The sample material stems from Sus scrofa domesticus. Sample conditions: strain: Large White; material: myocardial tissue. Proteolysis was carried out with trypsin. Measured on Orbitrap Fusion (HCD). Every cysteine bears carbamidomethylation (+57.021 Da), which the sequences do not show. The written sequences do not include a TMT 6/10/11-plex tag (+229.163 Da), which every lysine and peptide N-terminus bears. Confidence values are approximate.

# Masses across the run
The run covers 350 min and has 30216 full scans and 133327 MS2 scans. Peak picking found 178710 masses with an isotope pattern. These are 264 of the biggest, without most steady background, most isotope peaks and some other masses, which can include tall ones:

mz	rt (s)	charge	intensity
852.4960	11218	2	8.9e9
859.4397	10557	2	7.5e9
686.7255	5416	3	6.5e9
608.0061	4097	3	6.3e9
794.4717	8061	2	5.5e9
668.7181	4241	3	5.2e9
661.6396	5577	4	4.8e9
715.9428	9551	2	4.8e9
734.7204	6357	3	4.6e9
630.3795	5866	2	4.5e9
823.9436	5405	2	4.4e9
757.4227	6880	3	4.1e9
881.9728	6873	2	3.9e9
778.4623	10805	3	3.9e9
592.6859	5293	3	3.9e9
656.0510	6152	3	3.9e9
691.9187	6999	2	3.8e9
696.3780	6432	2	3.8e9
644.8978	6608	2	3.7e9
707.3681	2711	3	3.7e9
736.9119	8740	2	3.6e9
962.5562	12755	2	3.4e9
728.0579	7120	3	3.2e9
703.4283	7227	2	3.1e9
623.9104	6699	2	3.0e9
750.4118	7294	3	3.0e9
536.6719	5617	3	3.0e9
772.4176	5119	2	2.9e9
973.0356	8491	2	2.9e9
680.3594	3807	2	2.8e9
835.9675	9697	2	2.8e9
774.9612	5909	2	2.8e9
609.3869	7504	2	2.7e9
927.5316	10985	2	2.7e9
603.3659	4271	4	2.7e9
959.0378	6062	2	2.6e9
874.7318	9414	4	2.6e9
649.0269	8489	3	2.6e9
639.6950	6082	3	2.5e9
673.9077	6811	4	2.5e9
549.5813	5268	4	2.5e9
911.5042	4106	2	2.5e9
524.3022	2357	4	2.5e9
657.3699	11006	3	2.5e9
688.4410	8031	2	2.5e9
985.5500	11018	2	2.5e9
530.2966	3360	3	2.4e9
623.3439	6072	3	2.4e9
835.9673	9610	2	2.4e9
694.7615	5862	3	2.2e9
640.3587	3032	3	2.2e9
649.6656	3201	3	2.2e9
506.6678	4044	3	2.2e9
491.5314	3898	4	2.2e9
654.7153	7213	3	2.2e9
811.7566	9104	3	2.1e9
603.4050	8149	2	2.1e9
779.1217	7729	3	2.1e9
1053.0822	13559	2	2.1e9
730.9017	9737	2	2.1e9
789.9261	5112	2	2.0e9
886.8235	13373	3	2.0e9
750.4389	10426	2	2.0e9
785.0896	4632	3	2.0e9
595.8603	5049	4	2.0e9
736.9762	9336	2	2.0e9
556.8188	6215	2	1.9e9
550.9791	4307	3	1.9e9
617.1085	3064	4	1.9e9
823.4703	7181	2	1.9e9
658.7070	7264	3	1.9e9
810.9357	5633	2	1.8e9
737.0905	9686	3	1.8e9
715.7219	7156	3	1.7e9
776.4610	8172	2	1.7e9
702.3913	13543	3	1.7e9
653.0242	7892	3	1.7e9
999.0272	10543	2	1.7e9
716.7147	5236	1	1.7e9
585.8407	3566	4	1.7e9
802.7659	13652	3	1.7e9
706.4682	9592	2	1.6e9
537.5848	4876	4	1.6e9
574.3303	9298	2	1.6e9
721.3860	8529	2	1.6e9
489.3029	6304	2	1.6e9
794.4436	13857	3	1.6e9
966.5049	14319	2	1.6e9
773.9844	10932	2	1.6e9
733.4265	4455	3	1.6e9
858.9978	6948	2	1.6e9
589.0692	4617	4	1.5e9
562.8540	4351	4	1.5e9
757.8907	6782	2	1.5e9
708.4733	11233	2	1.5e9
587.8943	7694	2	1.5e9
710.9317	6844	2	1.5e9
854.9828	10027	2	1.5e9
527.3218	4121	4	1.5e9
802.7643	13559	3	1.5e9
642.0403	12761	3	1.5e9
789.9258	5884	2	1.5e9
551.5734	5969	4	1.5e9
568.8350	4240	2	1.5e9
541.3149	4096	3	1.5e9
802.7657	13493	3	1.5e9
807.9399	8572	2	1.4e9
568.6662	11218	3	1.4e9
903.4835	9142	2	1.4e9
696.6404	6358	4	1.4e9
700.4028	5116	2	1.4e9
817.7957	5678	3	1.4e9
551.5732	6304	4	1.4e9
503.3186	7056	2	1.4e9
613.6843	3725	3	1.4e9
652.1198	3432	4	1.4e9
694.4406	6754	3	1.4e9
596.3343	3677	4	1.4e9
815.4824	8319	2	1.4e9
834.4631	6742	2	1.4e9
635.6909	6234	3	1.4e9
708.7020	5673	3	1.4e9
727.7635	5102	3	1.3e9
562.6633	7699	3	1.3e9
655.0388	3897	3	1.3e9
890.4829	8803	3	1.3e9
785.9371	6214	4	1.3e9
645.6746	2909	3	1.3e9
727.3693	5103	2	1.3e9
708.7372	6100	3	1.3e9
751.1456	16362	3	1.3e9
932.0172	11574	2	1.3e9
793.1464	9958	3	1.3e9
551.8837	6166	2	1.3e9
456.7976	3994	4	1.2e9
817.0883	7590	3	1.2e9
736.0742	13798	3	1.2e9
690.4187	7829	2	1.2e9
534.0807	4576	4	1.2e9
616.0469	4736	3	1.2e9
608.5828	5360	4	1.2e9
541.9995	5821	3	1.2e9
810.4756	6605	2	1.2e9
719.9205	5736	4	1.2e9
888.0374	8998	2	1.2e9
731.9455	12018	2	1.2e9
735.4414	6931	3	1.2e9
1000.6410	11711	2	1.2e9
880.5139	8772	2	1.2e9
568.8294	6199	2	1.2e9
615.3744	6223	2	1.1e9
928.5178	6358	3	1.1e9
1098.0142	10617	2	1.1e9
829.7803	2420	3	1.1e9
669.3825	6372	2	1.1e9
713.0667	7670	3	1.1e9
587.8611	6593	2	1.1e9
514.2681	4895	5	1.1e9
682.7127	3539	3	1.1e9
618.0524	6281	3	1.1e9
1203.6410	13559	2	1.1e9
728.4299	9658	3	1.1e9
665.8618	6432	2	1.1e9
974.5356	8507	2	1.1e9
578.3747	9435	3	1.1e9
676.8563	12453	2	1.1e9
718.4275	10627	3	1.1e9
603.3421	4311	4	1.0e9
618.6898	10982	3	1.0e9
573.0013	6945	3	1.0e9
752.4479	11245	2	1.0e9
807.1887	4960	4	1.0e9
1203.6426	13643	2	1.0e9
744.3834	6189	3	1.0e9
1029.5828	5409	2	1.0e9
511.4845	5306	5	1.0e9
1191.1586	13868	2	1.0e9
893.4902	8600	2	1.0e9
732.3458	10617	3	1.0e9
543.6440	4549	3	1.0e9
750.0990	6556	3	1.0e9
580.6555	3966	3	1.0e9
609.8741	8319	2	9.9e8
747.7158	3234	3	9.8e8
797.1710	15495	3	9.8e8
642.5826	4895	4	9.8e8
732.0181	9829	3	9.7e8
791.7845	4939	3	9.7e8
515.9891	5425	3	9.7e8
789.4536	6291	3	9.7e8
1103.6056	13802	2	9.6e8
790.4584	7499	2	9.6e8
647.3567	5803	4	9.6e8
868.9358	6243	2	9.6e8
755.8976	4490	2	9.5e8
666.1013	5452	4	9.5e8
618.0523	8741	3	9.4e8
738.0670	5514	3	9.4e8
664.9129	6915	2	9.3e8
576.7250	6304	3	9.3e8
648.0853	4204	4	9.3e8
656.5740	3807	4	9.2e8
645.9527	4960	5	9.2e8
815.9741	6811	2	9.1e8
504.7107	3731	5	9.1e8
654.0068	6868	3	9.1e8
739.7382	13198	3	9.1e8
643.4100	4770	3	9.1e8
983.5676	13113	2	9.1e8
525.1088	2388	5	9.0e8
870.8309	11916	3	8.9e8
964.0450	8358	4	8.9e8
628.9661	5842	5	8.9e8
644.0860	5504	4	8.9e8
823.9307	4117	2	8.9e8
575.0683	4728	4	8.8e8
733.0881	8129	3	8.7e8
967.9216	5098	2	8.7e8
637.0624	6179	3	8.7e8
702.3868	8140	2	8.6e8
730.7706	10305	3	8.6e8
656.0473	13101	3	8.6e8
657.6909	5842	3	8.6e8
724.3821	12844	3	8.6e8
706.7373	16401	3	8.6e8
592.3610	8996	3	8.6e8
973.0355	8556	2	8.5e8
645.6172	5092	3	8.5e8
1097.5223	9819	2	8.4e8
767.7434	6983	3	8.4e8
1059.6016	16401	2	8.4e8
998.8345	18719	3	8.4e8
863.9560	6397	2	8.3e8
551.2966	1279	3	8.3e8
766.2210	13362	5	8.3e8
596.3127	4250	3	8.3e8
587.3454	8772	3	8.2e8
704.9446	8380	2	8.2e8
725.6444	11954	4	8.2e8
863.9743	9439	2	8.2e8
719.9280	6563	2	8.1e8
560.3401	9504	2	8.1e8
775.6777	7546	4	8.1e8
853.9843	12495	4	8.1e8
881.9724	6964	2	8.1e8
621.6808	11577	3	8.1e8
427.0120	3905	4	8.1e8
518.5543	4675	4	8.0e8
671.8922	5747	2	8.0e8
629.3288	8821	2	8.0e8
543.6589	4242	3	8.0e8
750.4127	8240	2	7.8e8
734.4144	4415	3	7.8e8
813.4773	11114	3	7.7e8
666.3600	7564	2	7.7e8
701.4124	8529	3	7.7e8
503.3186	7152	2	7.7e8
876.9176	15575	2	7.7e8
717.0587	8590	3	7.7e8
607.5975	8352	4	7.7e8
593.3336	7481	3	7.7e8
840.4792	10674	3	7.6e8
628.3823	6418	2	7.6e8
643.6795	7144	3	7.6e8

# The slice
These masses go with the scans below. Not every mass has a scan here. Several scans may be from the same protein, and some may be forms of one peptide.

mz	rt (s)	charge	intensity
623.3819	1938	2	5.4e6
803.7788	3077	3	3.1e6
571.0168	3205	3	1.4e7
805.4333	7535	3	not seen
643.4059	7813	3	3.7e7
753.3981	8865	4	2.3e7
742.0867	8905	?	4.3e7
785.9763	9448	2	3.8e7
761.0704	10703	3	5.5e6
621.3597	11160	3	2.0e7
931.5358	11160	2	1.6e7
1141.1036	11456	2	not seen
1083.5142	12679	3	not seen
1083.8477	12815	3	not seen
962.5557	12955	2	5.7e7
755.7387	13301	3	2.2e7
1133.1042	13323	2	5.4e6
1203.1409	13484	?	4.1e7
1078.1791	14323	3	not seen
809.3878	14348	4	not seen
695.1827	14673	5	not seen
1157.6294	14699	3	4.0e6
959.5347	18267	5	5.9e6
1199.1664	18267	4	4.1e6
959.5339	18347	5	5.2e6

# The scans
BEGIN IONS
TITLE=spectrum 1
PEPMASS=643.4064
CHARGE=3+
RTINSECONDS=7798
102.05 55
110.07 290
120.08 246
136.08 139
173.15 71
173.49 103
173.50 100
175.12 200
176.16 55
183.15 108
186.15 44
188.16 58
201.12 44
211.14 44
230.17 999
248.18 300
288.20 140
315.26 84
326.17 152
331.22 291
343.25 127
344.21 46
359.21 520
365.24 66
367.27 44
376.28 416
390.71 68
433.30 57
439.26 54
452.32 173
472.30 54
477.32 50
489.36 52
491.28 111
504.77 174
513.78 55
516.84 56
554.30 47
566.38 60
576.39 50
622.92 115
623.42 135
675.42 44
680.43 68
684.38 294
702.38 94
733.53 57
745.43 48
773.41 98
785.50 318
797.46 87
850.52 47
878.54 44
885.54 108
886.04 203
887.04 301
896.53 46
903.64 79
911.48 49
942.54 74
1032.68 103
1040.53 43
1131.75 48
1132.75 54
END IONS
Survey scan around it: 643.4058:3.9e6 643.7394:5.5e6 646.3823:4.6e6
Assignment: EPIDIVEGIKK, 0.99
From: Succinate--CoA ligase [ADP-forming] subunit beta, mitochondrial (SUCLA2, O97580)
Fragment ions: immonium E 102.05 | whole tag 230.17 | internal-PID 326.17 | a1 331.22 | b1 359.21 | y2^2 367.27 | y1 376.28 | internal-PIDI 439.26 | y4^2 452.32 | y5^2 516.84 | y6^2 566.38 | y7^2 622.92 | y7^2 iso1 623.42 | y8^2 680.43 | b4 684.38 | y2 733.53 | y10^2 785.50 | b5 797.46 | b6 896.53 | y4 903.64 | y5 1032.68 | y6 1131.75 | y6 iso1 1132.75

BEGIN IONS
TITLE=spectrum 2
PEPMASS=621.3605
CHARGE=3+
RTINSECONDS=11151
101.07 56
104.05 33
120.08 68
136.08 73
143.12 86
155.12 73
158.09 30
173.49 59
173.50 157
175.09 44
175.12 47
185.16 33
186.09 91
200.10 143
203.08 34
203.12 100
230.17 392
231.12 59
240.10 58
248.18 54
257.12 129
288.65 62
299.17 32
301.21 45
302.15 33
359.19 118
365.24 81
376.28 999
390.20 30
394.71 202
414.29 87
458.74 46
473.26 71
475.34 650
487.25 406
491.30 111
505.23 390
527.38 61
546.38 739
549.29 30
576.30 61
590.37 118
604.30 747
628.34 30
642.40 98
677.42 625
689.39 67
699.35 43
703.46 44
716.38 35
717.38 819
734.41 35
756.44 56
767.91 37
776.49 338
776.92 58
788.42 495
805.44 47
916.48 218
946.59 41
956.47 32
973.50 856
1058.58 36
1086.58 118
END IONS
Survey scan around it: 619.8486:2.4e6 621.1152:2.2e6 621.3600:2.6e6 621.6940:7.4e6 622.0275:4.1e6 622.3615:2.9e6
Assignment: CDVIAQGIVMAVK, 0.99
From: Succinate--CoA ligase [ADP-forming] subunit beta, mitochondrial (SUCLA2, O97580)
Fragment ions: immonium Q 101.07 | immonium M 104.05 | internal-QG-28 158.09 | internal-MA-28 175.09 | internal-QG 186.09 | internal-AQ 200.10 | internal-MA 203.08 | internal-VM-28 203.12 | whole tag 230.17 | internal-VM 231.12 | internal-AQG 257.12 | internal-QGI 299.17 | internal-VMA 302.15 | y1 376.28 | b1 390.20 | y2 475.34 | b2 505.23 | y3 546.38 | a3 576.30 | b3 604.30 | y4 677.42 | a4 689.39 | b4 717.38 | y5 776.49 | b5 788.42 | b6 916.48 | y7 946.59 | b7-17 956.47 | b7 973.50 | a8 1058.58 | b8 1086.58

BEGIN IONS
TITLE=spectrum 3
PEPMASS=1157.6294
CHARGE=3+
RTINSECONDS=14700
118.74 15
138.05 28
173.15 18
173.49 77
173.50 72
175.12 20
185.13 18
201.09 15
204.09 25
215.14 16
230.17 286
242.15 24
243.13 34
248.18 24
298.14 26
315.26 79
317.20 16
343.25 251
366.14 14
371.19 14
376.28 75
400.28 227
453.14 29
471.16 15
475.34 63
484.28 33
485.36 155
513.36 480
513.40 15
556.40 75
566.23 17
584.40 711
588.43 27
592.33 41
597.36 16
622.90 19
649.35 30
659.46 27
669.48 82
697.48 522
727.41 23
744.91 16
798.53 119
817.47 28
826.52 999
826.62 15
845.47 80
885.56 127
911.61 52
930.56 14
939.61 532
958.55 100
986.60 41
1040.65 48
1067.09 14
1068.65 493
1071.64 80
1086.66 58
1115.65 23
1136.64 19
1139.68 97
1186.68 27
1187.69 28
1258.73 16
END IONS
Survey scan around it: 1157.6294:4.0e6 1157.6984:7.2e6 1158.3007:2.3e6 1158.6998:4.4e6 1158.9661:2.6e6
Assignment: SFQGPVLIGSSQGGVNIEDVAAETPEAIVK, 0.90
From: Succinate--CoA ligase [ADP-forming] subunit beta, mitochondrial (SUCLA2, O97580)
Fragment ions: whole tag 230.17 | b1 317.20 | y1 376.28 | y2 475.34 | y3 588.43 | b3 592.33 | b4 649.35 | y4 659.46 | y12-18^2 727.41 | a6 817.47 | b6 845.47 | y6 885.56 | a7 930.56 | b7 958.55 | y7 986.60 | b8 1071.64 | y8 1115.65 | y9 1186.68 | y9 iso1 1187.69

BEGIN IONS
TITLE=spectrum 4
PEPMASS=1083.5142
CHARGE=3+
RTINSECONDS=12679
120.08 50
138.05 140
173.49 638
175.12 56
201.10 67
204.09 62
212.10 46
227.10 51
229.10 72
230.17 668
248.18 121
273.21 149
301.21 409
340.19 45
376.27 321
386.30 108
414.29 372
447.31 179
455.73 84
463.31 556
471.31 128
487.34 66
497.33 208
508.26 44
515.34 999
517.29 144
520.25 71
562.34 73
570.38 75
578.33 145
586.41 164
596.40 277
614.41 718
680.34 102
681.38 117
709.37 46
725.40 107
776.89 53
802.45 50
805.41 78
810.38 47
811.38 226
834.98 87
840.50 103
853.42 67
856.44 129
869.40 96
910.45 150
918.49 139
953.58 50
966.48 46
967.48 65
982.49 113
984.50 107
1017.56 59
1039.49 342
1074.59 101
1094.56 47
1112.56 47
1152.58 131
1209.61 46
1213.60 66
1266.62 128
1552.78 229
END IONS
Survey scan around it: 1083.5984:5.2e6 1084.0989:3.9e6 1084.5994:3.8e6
Assignment: YDATMVEINPMVEDSDGAVLCM[Oxidation]DAK, 0.98
From: Succinate--CoA ligase [ADP-forming] subunit beta, mitochondrial (SUCLA2, O97580)
Fragment ions: whole tag 230.17 | y1 376.27 | y2 447.31 | b2 508.26 | y3 562.34 | b4 680.34 | y4 709.37 | y5-64 805.41 | b5 811.38 | y5 869.40 | b6 910.45 | y6-64 918.49 | y6 982.49 | y7-64 1017.56 | b7 1039.49 | b8 1152.58 | y9 1209.61 | b9 1266.62

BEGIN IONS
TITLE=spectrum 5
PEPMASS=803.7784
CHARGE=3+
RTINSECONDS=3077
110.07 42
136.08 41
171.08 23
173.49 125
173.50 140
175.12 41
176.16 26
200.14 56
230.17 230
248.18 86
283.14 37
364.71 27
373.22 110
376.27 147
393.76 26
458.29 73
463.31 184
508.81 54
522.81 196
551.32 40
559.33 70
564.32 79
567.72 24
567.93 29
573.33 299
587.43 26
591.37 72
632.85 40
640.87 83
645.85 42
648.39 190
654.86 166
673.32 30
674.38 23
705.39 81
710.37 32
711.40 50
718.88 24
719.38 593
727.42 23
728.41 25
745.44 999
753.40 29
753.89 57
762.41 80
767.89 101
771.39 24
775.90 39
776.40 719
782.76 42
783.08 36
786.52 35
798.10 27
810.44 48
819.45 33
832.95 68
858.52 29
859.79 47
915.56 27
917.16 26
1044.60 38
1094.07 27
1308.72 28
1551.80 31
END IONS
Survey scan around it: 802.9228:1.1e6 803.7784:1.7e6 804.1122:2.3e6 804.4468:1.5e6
Assignment: KQAEETYENIPGQSK, 0.99
From: Importin 5 (IPO5, A0A5G2RIC0)
Fragment ions: immonium Y 136.08 | whole tag 230.17 | internal-PGQ 283.14 | y5-17^2 364.71 | y5^2 373.22 | y1 376.27 | b3^2 393.76 | b4^2 458.29 | y2 463.31 | b5^2 522.81 | b6-18^2 564.32 | b6^2 573.33 | b1 587.43 | y3 591.37 | b7-18^2 645.85 | y4 648.39 | b7^2 654.86 | b8-18^2 710.37 | b8^2 719.38 | y5-18 727.42 | y5-17 728.41 | y5 745.44 | b9-17^2 767.89 | b9^2 776.40 | b3 786.52 | parent-17^3 798.10 | b10^2 832.95 | y6 858.52 | b4 915.56 | b5 1044.60 | b7 1308.72 | b9 1551.80

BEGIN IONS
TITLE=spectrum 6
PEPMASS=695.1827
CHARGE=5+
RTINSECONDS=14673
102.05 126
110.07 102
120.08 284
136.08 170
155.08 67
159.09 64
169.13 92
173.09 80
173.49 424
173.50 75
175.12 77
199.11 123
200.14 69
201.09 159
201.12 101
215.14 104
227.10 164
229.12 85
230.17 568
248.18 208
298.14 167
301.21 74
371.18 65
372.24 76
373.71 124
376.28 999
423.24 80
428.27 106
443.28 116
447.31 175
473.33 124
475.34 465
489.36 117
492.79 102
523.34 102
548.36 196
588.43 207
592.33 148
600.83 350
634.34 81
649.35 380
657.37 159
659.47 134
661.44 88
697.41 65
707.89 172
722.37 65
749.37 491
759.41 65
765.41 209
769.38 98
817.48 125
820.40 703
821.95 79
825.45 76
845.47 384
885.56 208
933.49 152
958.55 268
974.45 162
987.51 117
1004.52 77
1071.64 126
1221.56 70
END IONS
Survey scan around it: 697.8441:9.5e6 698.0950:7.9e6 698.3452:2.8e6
Assignment: SFQGPVLIGSSQGGVNIEDVAAETPEAIVK selected as M+1, 0.90
From: Succinate--CoA ligase [ADP-forming] subunit beta, mitochondrial (SUCLA2, O97580)
Fragment ions: immonium E 102.05 | immonium F 120.08 | whole tag 230.17 | internal-PEA 298.14 | y1 376.28 | y6^2 443.28 | y2 475.34 | y3 588.43 | b3 592.33 | b4 649.35 | y4 659.47 | a6 817.48 | b6 845.47 | y6 885.56 | b7 958.55 | b8 1071.64

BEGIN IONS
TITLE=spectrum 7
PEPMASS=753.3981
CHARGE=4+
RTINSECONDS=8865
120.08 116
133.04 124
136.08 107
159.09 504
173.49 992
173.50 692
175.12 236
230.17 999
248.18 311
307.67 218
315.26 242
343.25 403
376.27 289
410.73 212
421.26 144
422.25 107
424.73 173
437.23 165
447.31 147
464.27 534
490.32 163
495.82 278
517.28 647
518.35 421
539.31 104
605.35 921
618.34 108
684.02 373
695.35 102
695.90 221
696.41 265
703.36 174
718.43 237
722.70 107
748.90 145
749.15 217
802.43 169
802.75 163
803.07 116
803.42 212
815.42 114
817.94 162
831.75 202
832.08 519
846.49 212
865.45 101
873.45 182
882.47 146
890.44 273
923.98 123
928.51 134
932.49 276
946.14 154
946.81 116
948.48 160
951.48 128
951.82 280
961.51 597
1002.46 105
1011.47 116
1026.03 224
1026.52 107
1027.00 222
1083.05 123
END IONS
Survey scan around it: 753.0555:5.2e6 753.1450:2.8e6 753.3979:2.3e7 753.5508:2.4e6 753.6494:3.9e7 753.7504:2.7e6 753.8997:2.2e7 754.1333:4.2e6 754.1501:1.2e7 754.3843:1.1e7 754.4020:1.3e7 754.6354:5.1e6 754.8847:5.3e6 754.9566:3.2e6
Assignment: IFDLQDWTQEDERDKDAAK, 0.99
From: Succinate--CoA ligase [ADP-forming] subunit beta, mitochondrial (SUCLA2, O97580)
Fragment ions: immonium F 120.08 | immonium W 159.09 | whole tag 230.17 | a1 315.26 | b1 343.25 | y1 376.27 | y7^3 421.26 | y2 447.31 | y8^3 464.27 | b2 490.32 | y5^2 495.82 | y3 518.35 | b3 605.35 | y13^3 684.02 | y8^2 695.90 | y8^2 iso1 696.41 | b4 718.43 | parent-18^4 748.90 | parent-17^4 749.15 | y16^3 802.75 | y10^2 817.94 | b16^3 831.75 | b16^3 iso1 832.08 | b5 846.49 | y11-17^2 873.45 | y12-17^2 923.98 | y12^2 932.49 | b6 961.51 | b14-17^2 1002.46 | y14^2 1083.05

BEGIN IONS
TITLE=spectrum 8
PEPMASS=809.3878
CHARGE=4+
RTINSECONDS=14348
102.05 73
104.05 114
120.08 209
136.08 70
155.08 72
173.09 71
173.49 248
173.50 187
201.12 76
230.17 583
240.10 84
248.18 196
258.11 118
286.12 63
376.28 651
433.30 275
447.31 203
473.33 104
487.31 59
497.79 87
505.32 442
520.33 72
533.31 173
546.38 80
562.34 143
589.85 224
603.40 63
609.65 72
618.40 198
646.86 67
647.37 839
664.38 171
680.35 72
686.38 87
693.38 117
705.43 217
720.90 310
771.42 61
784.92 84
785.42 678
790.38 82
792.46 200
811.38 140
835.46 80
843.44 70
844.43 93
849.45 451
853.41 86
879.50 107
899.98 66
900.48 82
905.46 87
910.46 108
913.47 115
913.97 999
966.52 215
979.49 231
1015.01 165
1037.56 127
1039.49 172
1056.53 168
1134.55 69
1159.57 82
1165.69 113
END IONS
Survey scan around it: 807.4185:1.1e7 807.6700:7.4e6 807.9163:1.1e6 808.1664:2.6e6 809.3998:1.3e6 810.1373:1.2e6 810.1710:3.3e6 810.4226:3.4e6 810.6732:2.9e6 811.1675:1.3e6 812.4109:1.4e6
Assignment: YDATMVEINPMVEDSDGAVLCMDAK selected as M+2, 0.85
From: Succinate--CoA ligase [ADP-forming] subunit beta, mitochondrial (SUCLA2, O97580)
Fragment ions: immonium E 102.05 | immonium M 104.05 | immonium Y 136.08 | whole tag 230.17 | y1 376.28 | y2 447.31 | y3 562.34 | b4 680.35 | y4 693.38 | b5 811.38 | y5 853.41 | b6 910.46 | b7 1039.49

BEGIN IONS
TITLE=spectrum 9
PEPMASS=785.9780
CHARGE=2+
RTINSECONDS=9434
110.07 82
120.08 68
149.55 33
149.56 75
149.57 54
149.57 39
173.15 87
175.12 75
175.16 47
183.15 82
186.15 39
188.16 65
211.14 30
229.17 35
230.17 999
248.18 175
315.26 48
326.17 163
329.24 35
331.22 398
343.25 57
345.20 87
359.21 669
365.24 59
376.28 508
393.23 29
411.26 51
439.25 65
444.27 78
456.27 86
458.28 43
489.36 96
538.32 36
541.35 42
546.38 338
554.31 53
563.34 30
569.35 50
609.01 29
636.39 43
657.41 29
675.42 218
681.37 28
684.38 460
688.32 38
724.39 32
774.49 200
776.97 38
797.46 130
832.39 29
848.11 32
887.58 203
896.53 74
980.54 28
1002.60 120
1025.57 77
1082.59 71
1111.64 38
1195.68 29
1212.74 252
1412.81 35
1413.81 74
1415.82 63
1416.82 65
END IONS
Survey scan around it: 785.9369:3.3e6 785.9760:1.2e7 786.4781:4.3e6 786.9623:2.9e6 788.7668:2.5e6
Compared with scan 1, the neutral mass is about 357.26 Da lighter. The peaks in common include that scan's b1, b4, b5, b6 and y1. Moved by the same mass: that scan's y4 to 546.38 (y3 here), y5 to 675.42 (y4 here), y6 to 774.49 (y5 here).
Assignment: EPIDIVEGIK, 0.99
From: Succinate--CoA ligase [ADP-forming] subunit beta, mitochondrial (SUCLA2, O97580)
Fragment ions: internal-PI-28 183.15 | internal-PI 211.14 | whole tag 230.17 | internal-PID 326.17 | a1 331.22 | b1 359.21 | y1 376.28 | internal-PIDI 439.25 | b2 456.27 | y2 489.36 | internal-PIDIV 538.32 | a3 541.35 | y3 546.38 | b3 569.35 | y4-18 657.41 | y4 675.42 | b4 684.38 | y5 774.49 | parent-18^2 776.97 | b5 797.46 | y6 887.58 | b6 896.53 | y7 1002.60 | b7 1025.57 | b8 1082.59 | b9 1195.68 | y9 1212.74

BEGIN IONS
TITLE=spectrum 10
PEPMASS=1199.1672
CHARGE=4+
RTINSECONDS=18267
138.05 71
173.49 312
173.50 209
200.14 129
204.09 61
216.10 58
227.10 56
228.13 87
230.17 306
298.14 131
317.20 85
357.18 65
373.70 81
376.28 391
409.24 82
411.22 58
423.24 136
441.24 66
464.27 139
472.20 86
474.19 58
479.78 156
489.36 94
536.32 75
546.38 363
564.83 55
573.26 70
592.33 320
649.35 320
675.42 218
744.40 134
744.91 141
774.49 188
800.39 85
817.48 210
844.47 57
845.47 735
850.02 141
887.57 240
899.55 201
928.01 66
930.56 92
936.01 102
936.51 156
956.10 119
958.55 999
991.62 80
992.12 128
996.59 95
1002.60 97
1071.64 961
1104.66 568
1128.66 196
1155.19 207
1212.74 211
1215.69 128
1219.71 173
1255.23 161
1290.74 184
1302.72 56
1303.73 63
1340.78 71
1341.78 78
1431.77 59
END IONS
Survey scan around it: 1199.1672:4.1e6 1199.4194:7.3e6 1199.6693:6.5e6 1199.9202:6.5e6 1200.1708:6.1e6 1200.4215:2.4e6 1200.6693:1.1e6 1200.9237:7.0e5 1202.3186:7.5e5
Against scan 3, this peptide measures about 1322.77 Da heavier. Shared peaks include scan 3's b1, b3, b4, b6, b7, b8 and y1.
Assignment: SFQGPVLIGSSQGGVNIEDVAAETPEAIVKEPIDIVEGIK, 0.99
From: Succinate--CoA ligase [ADP-forming] subunit beta, mitochondrial (SUCLA2, O97580)
Fragment ions: internal-NI-28 200.14 | internal-SQ 216.10 | internal-PE 227.10 | internal-NI 228.13 | whole tag 230.17 | internal-PEA 298.14 | b1 317.20 | internal-NIE 357.18 | y1 376.28 | internal-PEAI 411.22 | b2 464.27 | internal-NIED 472.20 | y2 489.36 | y3 546.38 | b3 592.33 | b4 649.35 | y4 675.42 | y5 774.49 | a6 817.48 | b6 845.47 | y11^2 850.02 | y6 887.57 | y12^2 899.55 | a7 930.56 | y13^2 956.10 | b7 958.55 | y14^2 991.62 | y14^2 iso1 992.12 | y7 1002.60 | b8 1071.64 | y16^2 1104.66 | b9 1128.66 | y17^2 1155.19 | y9 1212.74 | b10 1215.69 | y18^2 1219.71 | y19^2 1255.23 | y20^2 1290.74 | b11 1302.72 | b11 iso1 1303.73 | y10 1341.78

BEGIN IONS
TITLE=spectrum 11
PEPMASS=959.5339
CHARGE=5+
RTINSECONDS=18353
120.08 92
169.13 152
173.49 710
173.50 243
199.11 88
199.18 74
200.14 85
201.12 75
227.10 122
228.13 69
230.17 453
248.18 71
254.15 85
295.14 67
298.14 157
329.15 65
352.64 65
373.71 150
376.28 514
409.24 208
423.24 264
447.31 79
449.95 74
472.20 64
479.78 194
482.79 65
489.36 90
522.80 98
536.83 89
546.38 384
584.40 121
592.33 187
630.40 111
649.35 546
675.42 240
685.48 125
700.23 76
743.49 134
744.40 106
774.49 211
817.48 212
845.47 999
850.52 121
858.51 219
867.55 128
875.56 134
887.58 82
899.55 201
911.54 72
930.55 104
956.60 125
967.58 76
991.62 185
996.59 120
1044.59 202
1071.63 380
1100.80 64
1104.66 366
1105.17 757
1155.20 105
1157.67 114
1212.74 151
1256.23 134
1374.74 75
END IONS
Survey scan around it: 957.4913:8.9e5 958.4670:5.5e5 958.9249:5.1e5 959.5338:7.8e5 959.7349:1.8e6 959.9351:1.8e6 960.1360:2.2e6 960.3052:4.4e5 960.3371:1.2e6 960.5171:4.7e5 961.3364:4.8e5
The same neutral mass as scan 10, in a different charge state. Recurring here: that scan's y4, y5, y6, y9, y12^2, y14^2, y16^2 and y17^2.
Assignment: SFQGPVLIGSSQGGVNIEDVAAETPEAIVKEPIDIVEGIK, 0.90
From: Succinate--CoA ligase [ADP-forming] subunit beta, mitochondrial (SUCLA2, O97580)
Fragment ions: immonium F 120.08 | whole tag 230.17 | internal-GPV 254.15 | internal-PEA 298.14 | y1 376.28 | internal-NIED 472.20 | y2 489.36 | y3 546.38 | b3 592.33 | b4 649.35 | y4 675.42 | y5 774.49 | a6 817.48 | b6 845.47 | internal-PEAIVK 867.55 | y6 887.58 | y12^2 899.55 | y14^2 991.62 | b8 1071.63 | y16^2 1104.66 | y16^2 iso1 1105.17 | y17^2 1155.20 | y9 1212.74

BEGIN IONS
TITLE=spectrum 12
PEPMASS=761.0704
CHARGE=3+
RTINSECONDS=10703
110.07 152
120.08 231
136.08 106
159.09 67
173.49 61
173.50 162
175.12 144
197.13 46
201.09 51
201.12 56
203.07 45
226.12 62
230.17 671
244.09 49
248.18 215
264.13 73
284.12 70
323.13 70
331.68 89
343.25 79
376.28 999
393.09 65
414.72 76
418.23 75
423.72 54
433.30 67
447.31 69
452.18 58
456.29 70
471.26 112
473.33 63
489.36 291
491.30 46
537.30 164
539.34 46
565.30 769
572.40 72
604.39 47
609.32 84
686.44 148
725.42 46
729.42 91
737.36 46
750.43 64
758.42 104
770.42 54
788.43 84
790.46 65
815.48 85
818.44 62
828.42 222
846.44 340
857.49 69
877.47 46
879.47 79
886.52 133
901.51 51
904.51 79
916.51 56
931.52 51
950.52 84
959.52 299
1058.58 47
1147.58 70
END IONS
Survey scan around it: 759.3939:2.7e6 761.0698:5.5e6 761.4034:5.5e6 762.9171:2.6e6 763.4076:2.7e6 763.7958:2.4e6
Assignment: MGFPPSIVDSAAENM[Oxidation]IK, 0.99
From: Succinate--CoA ligase [ADP-forming] subunit beta, mitochondrial (SUCLA2, O97580)
Fragment ions: immonium F 120.08 | internal-AE 201.09 | internal-SI 201.12 | internal-DS 203.07 | whole tag 230.17 | internal-EN 244.09 | y1 376.28 | b2 418.23 | y2 489.36 | a3 537.30 | b3 565.30 | y3-64 572.40 | internal-PPSIVD 609.32 | y4-64 686.44 | y4 750.43 | y5-64 815.48 | a6 818.44 | b6-18 828.42 | b6 846.44 | y5 879.47 | y6-64 886.52 | a7 931.52 | y6 950.52 | b7 959.52 | b8 1058.58

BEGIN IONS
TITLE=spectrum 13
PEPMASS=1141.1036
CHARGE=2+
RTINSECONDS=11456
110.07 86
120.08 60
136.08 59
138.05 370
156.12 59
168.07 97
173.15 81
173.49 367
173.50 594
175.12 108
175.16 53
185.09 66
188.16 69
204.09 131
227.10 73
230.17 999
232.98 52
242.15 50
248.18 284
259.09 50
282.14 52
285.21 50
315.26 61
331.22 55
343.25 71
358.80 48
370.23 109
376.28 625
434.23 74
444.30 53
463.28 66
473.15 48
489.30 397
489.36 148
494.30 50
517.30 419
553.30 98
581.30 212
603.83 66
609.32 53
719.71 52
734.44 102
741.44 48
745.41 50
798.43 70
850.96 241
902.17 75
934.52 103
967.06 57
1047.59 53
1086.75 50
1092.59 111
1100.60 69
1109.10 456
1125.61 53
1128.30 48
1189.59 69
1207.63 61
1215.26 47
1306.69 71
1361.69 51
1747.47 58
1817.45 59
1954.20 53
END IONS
Assignment: M[Oxidation]GFPPSIVDSAAENMIK, 0.99
From: Succinate--CoA ligase [ADP-forming] subunit beta, mitochondrial (SUCLA2, O97580)
Fragment ions: immonium F 120.08 | whole tag 230.17 | internal-PPS 282.14 | b2-64 370.23 | y1 376.28 | b2 434.23 | y2 489.36 | internal-PPSIV 494.30 | b3-64 517.30 | a3 553.30 | b3 581.30 | internal-PPSIVD 609.32 | y4 734.44 | b6-64 798.43 | y14^2 850.96 | y6 934.52 | y8 1092.59 | parent-64^2 1109.10 | b9-64 1125.61 | y9 1207.63 | y10 1306.69

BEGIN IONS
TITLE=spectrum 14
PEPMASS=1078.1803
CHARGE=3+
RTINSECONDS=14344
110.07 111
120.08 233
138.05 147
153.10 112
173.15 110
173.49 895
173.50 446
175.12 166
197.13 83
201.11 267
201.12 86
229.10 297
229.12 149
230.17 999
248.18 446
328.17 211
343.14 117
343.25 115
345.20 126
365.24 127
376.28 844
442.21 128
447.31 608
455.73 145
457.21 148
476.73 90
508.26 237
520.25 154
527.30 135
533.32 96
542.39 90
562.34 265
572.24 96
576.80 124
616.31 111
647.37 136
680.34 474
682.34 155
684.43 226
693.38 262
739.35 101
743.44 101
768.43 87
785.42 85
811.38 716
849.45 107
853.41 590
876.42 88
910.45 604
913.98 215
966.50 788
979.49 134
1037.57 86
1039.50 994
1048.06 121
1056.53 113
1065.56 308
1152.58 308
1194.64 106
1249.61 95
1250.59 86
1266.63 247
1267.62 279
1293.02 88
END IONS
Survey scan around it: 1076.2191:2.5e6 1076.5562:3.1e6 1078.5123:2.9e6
Relative to scan 4, the neutral mass is about 16.00 Da lighter. Shared peaks include that scan's b5, b6, b7, b8, b9, y1, y2 and y3. Moved by the same mass: that scan's y4 to 693.38, y5 to 853.41, y6 to 966.50.
Assignment: YDATMVEINPMVEDSDGAVLCMDAK, 0.99
From: Succinate--CoA ligase [ADP-forming] subunit beta, mitochondrial (SUCLA2, O97580)
Fragment ions: internal-PM-28 201.11 | internal-VE-28 201.12 | internal-PM 229.10 | internal-VE 229.12 | whole tag 230.17 | internal-PMV 328.17 | internal-NPM 343.14 | a1 365.24 | y1 376.28 | internal-NPMV 442.21 | y2 447.31 | internal-PMVE 457.21 | b2 508.26 | y3 562.34 | internal-PMVED 572.24 | b4 680.34 | y4 693.38 | b5 811.38 | y5 853.41 | b6 910.45 | y6 966.50 | b7 1039.50 | y7 1065.56 | b8 1152.58 | b9 1266.63 | b9 iso1 1267.62

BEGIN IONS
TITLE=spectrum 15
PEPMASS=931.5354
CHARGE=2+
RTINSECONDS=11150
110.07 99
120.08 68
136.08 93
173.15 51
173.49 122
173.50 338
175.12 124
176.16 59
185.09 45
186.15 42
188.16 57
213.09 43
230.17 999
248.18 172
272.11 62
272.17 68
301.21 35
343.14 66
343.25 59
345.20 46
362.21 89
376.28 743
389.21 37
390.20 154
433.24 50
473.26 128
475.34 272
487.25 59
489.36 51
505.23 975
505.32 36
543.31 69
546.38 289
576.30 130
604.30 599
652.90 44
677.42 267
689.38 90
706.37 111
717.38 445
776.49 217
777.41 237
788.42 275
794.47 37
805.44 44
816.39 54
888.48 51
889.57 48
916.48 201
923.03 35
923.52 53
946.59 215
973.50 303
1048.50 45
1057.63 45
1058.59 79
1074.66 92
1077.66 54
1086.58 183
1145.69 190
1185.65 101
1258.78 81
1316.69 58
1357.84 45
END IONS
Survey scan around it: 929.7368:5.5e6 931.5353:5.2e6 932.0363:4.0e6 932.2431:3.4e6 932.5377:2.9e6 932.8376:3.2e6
The same neutral mass as scan 2, at another charge and at about the same time. Recurring here: scan 2's b7, b8, y1, y2, y3, y4, y5 and y7.
Assignment: CDVIAQGIVMAVK, 0.99
From: Succinate--CoA ligase [ADP-forming] subunit beta, mitochondrial (SUCLA2, O97580)
Fragment ions: whole tag 230.17 | a1 362.21 | y1 376.28 | b1 390.20 | y2 475.34 | b2 505.23 | y3 546.38 | a3 576.30 | b3 604.30 | y4 677.42 | a4 689.38 | b4 717.38 | y5 776.49 | b5 788.42 | a6 888.48 | y6 889.57 | b6 916.48 | y7 946.59 | b7 973.50 | y8-17 1057.63 | a8 1058.59 | y8 1074.66 | b8 1086.58 | y9 1145.69 | b9 1185.65 | y10 1258.78 | b10 1316.69 | y11 1357.84

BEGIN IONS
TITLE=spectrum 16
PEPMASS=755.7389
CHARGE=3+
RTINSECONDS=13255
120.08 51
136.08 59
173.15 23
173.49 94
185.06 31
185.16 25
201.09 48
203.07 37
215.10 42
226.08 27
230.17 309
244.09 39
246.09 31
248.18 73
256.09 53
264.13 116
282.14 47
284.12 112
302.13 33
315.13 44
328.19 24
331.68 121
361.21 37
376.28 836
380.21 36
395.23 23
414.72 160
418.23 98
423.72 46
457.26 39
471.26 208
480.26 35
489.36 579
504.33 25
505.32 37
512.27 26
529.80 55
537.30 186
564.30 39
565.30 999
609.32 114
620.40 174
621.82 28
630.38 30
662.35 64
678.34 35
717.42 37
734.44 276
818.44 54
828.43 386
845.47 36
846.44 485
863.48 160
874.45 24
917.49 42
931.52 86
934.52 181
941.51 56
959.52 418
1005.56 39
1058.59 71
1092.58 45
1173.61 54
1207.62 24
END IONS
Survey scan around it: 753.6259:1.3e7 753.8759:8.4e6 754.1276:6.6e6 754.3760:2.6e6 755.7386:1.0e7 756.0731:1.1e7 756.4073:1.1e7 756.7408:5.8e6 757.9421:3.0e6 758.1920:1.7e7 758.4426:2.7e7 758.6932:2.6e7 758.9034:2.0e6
Against scan 12, the neutral mass is about 15.99 Da lighter. Recurring here: that scan's b2, b3, b6, b7, b8, y1 and y2. Shifted by that mass: that scan's y4 to 734.44, y5 to 863.48, y6 to 934.52.
Assignment: MGFPPSIVDSAAENMIK, 0.99
From: Succinate--CoA ligase [ADP-forming] subunit beta, mitochondrial (SUCLA2, O97580)
Fragment ions: immonium F 120.08 | internal-DS-18 185.06 | internal-AE 201.09 | internal-DS 203.07 | internal-VD 215.10 | internal-EN-18 226.08 | whole tag 230.17 | internal-EN 244.09 | internal-NM 246.09 | internal-PPS-18 264.13 | internal-PPS 282.14 | internal-VDS-18 284.12 | internal-VDS 302.13 | internal-AEN 315.13 | internal-IVD 328.19 | b1 361.21 | y1 376.28 | internal-PPSI 395.23 | b2 418.23 | y2 489.36 | internal-PSIVD 512.27 | a3 537.30 | b3 565.30 | internal-PPSIVD 609.32 | y3 620.40 | b4 662.35 | y4-17 717.42 | y4 734.44 | a6 818.44 | b6-18 828.43 | y5-18 845.47 | b6 846.44 | y5 863.48 | y6-17 917.49 | a7 931.52 | y6 934.52 | b7-18 941.51 | b7 959.52 | y7 1005.56 | b8 1058.59 | y8 1092.58 | b9 1173.61 | y9 1207.62

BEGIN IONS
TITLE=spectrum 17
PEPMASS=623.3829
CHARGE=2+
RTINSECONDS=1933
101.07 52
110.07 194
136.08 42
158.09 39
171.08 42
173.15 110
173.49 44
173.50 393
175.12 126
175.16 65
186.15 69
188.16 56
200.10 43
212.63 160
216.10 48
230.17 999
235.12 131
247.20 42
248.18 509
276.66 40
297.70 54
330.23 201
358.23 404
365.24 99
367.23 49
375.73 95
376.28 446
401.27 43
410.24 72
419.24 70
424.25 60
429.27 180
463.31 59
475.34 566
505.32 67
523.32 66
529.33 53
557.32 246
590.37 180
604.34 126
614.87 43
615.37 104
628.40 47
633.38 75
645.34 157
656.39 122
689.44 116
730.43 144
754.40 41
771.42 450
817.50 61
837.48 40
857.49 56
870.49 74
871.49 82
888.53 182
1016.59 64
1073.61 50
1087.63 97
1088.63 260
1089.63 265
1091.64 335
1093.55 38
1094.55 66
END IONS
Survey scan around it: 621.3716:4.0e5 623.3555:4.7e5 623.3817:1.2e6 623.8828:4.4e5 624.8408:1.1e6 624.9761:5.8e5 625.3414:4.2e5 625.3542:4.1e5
Assignment: QAQVDVK, 0.99
From: Succinate--CoA ligase [ADP-forming] subunit beta, mitochondrial (SUCLA2, O97580)
Fragment ions: immonium Q 101.07 | whole tag 230.17 | a1 330.23 | b1 358.23 | y1 376.28 | a2 401.27 | b2 429.27 | y2 475.34 | a3 529.33 | b3 557.32 | y3 590.37 | parent-17^2 614.87 | a4 628.40 | b4 656.39 | y4 689.44 | b5-17 754.40 | b5 771.42 | y5 817.50 | b6 870.49 | b6 iso1 871.49 | y6 888.53

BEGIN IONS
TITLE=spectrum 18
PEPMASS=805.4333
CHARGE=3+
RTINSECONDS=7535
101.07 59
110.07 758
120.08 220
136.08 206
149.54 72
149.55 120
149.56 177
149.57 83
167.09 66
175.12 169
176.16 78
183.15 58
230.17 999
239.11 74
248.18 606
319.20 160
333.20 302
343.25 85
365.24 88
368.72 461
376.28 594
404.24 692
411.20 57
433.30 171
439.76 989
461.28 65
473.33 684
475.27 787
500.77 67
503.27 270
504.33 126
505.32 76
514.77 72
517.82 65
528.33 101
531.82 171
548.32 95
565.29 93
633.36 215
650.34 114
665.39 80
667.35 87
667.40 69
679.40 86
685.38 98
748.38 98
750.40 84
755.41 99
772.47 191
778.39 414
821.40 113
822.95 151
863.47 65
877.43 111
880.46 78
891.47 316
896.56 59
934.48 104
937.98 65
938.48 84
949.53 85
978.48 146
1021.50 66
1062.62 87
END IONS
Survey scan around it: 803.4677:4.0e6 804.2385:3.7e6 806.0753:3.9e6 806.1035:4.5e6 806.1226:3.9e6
Assignment: VQAHAAAALINFTEDCPK, 0.99
From: Importin 5 (IPO5, A0A5G2RIC0)
Fragment ions: immonium Q 101.07 | immonium H 110.07 | immonium F 120.08 | whole tag 230.17 | b4^2 333.20 | b5^2 368.72 | y1 376.28 | b6^2 404.24 | b7^2 439.76 | y2 473.33 | b8^2 475.27 | b3 528.33 | b9^2 531.82 | y3 633.36 | b4 665.39 | y4 748.38 | y5 877.43 | b15^2 891.47 | b8 949.53 | y6 978.48 | b9 1062.62

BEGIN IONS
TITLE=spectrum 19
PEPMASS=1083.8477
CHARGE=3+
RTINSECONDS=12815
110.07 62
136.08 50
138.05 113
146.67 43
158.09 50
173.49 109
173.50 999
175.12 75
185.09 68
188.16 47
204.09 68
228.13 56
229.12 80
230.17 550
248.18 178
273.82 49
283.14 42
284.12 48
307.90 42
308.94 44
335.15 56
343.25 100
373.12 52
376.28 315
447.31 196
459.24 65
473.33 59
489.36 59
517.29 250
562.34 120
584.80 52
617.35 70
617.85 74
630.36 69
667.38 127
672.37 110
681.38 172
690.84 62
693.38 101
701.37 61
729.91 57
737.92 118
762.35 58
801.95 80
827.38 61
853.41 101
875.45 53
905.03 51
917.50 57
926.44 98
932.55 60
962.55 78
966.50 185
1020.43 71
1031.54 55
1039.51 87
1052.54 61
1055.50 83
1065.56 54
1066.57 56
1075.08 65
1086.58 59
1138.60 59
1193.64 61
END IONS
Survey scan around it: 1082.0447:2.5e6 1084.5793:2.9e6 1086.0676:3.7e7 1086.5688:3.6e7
Assignment: YDATM[Oxidation]VEINPMVEDSDGAVLCMDAK selected as M+1, 0.90
From: Succinate--CoA ligase [ADP-forming] subunit beta, mitochondrial (SUCLA2, O97580)
Fragment ions: immonium Y 136.08 | internal-GAV 228.13 | whole tag 230.17 | y1 376.28 | y2 447.31 | y3 562.34 | y4 693.38 | b5 827.38 | y5 853.41 | b6 926.44 | y6 966.50 | b7 1055.50 | y7 1065.56 | y7 iso1 1066.57 | y9 1193.64

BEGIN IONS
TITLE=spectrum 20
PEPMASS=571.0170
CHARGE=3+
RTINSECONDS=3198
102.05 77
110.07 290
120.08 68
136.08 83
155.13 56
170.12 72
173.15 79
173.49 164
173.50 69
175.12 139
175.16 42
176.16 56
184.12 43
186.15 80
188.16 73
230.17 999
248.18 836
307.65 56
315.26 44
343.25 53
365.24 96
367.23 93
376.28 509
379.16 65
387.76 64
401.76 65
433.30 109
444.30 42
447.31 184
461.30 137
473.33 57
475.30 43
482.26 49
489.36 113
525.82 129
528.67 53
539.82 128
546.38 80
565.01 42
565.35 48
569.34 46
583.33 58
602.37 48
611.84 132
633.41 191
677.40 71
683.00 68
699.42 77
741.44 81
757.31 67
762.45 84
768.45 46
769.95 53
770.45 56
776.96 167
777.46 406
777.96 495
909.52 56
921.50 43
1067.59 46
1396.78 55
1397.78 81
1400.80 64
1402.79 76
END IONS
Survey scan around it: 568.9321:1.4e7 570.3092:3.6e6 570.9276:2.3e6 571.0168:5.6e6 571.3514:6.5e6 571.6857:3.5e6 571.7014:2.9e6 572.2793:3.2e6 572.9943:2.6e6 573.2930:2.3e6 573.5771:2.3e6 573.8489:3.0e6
Assignment: GKGTFESGLK, 0.99
From: Succinate--CoA ligase [ADP-forming] subunit beta, mitochondrial (SUCLA2, O97580)
Fragment ions: immonium E 102.05 | immonium F 120.08 | whole tag 230.17 | y1 376.28 | b4^2 401.76 | b5^2 475.30 | y2 489.36 | b6^2 539.82 | y3 546.38 | parent-18^3 565.01 | parent-18^3 iso1 565.35 | b7^2 583.33 | b8^2 611.84 | y4 633.41 | y5 762.45 | y6 909.52 | y8 1067.59

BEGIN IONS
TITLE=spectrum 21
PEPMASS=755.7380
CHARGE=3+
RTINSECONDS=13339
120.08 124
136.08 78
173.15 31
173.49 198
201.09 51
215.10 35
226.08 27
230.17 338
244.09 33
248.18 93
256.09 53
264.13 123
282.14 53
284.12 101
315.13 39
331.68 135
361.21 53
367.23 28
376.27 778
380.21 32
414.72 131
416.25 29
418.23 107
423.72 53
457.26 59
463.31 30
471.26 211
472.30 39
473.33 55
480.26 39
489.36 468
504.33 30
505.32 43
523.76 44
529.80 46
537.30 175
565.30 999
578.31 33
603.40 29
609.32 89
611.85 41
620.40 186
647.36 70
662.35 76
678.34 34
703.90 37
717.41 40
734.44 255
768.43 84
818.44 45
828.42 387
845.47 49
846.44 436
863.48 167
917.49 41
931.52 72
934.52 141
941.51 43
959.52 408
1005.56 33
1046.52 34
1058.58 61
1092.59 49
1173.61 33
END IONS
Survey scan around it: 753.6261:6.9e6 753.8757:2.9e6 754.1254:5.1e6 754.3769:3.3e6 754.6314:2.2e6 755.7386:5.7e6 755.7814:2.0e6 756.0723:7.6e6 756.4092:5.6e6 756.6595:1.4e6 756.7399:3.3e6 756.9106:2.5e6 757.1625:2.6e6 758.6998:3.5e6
Same precursor as scan 16. Shared peaks include that scan's y1, y2, y3, y4, y5, y6, y7 and y8.
Assignment: MGFPPSIVDSAAENMIK, 0.99
From: Succinate--CoA ligase [ADP-forming] subunit beta, mitochondrial (SUCLA2, O97580)
Fragment ions: immonium F 120.08 | internal-AE 201.09 | internal-VD 215.10 | internal-EN-18 226.08 | whole tag 230.17 | internal-EN 244.09 | internal-PPS-18 264.13 | internal-PPS 282.14 | internal-AEN 315.13 | b1 361.21 | y1 376.27 | b2 418.23 | y2 489.36 | a3 537.30 | b3 565.30 | internal-PPSIVD 609.32 | y3 620.40 | b4 662.35 | y4-17 717.41 | y4 734.44 | a6 818.44 | b6-18 828.42 | y5-18 845.47 | b6 846.44 | y5 863.48 | y6-17 917.49 | a7 931.52 | y6 934.52 | b7-18 941.51 | b7 959.52 | y7 1005.56 | b8 1058.58 | y8 1092.59 | b9 1173.61

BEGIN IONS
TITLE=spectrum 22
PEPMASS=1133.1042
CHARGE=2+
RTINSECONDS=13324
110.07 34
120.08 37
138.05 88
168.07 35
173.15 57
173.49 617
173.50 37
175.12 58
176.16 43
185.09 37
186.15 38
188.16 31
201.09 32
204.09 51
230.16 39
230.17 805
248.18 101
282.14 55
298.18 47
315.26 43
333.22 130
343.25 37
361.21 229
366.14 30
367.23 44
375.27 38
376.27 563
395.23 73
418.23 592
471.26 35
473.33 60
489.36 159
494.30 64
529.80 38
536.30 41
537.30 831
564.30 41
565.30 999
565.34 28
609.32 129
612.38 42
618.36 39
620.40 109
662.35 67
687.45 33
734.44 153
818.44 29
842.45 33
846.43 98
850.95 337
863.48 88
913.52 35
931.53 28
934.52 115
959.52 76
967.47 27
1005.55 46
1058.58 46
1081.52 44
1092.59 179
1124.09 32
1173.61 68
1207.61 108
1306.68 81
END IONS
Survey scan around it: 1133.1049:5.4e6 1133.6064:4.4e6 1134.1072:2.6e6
The same neutral mass as scan 16, at another charge. Recurring here: that scan's y2, y3, y4, y5, y6, y7, y8 and y9.
Assignment: MGFPPSIVDSAAENMIK, 0.99
From: Succinate--CoA ligase [ADP-forming] subunit beta, mitochondrial (SUCLA2, O97580)
Fragment ions: immonium F 120.08 | internal-PS 185.09 | internal-AE 201.09 | whole tag 230.17 | internal-PPS 282.14 | internal-PSI 298.18 | a1 333.22 | b1 361.21 | y1 376.27 | internal-PPSI 395.23 | b2 418.23 | y2 489.36 | internal-PPSIV 494.30 | a3 537.30 | b3 565.30 | internal-PPSIVD 609.32 | y3 620.40 | b4 662.35 | y4 734.44 | a6 818.44 | y14-17^2 842.45 | b6 846.43 | y14^2 850.95 | y5 863.48 | a7 931.53 | y6 934.52 | b7 959.52 | y7 1005.55 | b8 1058.58 | y8 1092.59 | parent-18^2 1124.09 | b9 1173.61 | y9 1207.61 | y10 1306.68

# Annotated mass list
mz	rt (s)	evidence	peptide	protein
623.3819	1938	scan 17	QAQVDVK	SUCLA2
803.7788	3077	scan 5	KQAEETYENIPGQSK	IPO5
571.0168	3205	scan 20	GKGTFESGLK	SUCLA2
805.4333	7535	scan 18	VQAHAAAALINFTEDCPK	IPO5
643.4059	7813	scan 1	EPIDIVEGIKK	SUCLA2
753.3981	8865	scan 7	IFDLQDWTQEDERDKDAAK	SUCLA2
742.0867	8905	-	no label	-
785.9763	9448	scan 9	EPIDIVEGIK	SUCLA2
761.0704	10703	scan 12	MGFPPSIVDSAAENM[Oxidation]IK	SUCLA2
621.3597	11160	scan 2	CDVIAQGIVMAVK	SUCLA2
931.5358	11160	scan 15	CDVIAQGIVMAVK	SUCLA2
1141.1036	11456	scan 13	M[Oxidation]GFPPSIVDSAAENMIK	SUCLA2
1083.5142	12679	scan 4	YDATMVEINPMVEDSDGAVLCM[Oxidation]DAK	SUCLA2
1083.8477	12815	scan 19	YDATM[Oxidation]VEINPMVEDSDGAVLCMDAK selected as M+1	SUCLA2
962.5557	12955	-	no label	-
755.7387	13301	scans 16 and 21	MGFPPSIVDSAAENMIK	SUCLA2
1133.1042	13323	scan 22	MGFPPSIVDSAAENMIK	SUCLA2
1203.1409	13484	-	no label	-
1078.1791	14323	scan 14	YDATMVEINPMVEDSDGAVLCMDAK	SUCLA2
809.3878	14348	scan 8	YDATMVEINPMVEDSDGAVLCMDAK selected as M+2	SUCLA2
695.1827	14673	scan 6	SFQGPVLIGSSQGGVNIEDVAAETPEAIVK selected as M+1	SUCLA2
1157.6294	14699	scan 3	SFQGPVLIGSSQGGVNIEDVAAETPEAIVK	SUCLA2
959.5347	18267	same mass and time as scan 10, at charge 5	SFQGPVLIGSSQGGVNIEDVAAETPEAIVKEPIDIVEGIK	SUCLA2
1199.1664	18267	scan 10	SFQGPVLIGSSQGGVNIEDVAAETPEAIVKEPIDIVEGIK	SUCLA2
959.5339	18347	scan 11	SFQGPVLIGSSQGGVNIEDVAAETPEAIVKEPIDIVEGIK	SUCLA2

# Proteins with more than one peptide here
- Scans 1, 2, 3, 4, 6, 7, 8, 9, 10, 11, 12, 13, 14, 15, 16, 17, 19, 20, 21 and 22: 10 peptides of Succinate--CoA ligase [ADP-forming] subunit beta, mitochondrial (SUCLA2, O97580). These scans cover residues 69-78, 138-178, 188-204, 212-236, 250-268, 346-358 and 414-420 of its 425 residues.
- Scans 5 and 18: 2 peptides of Importin 5 (IPO5, A0A5G2RIC0). These scans cover residues 27-41 and 488-505 of its 1127 residues.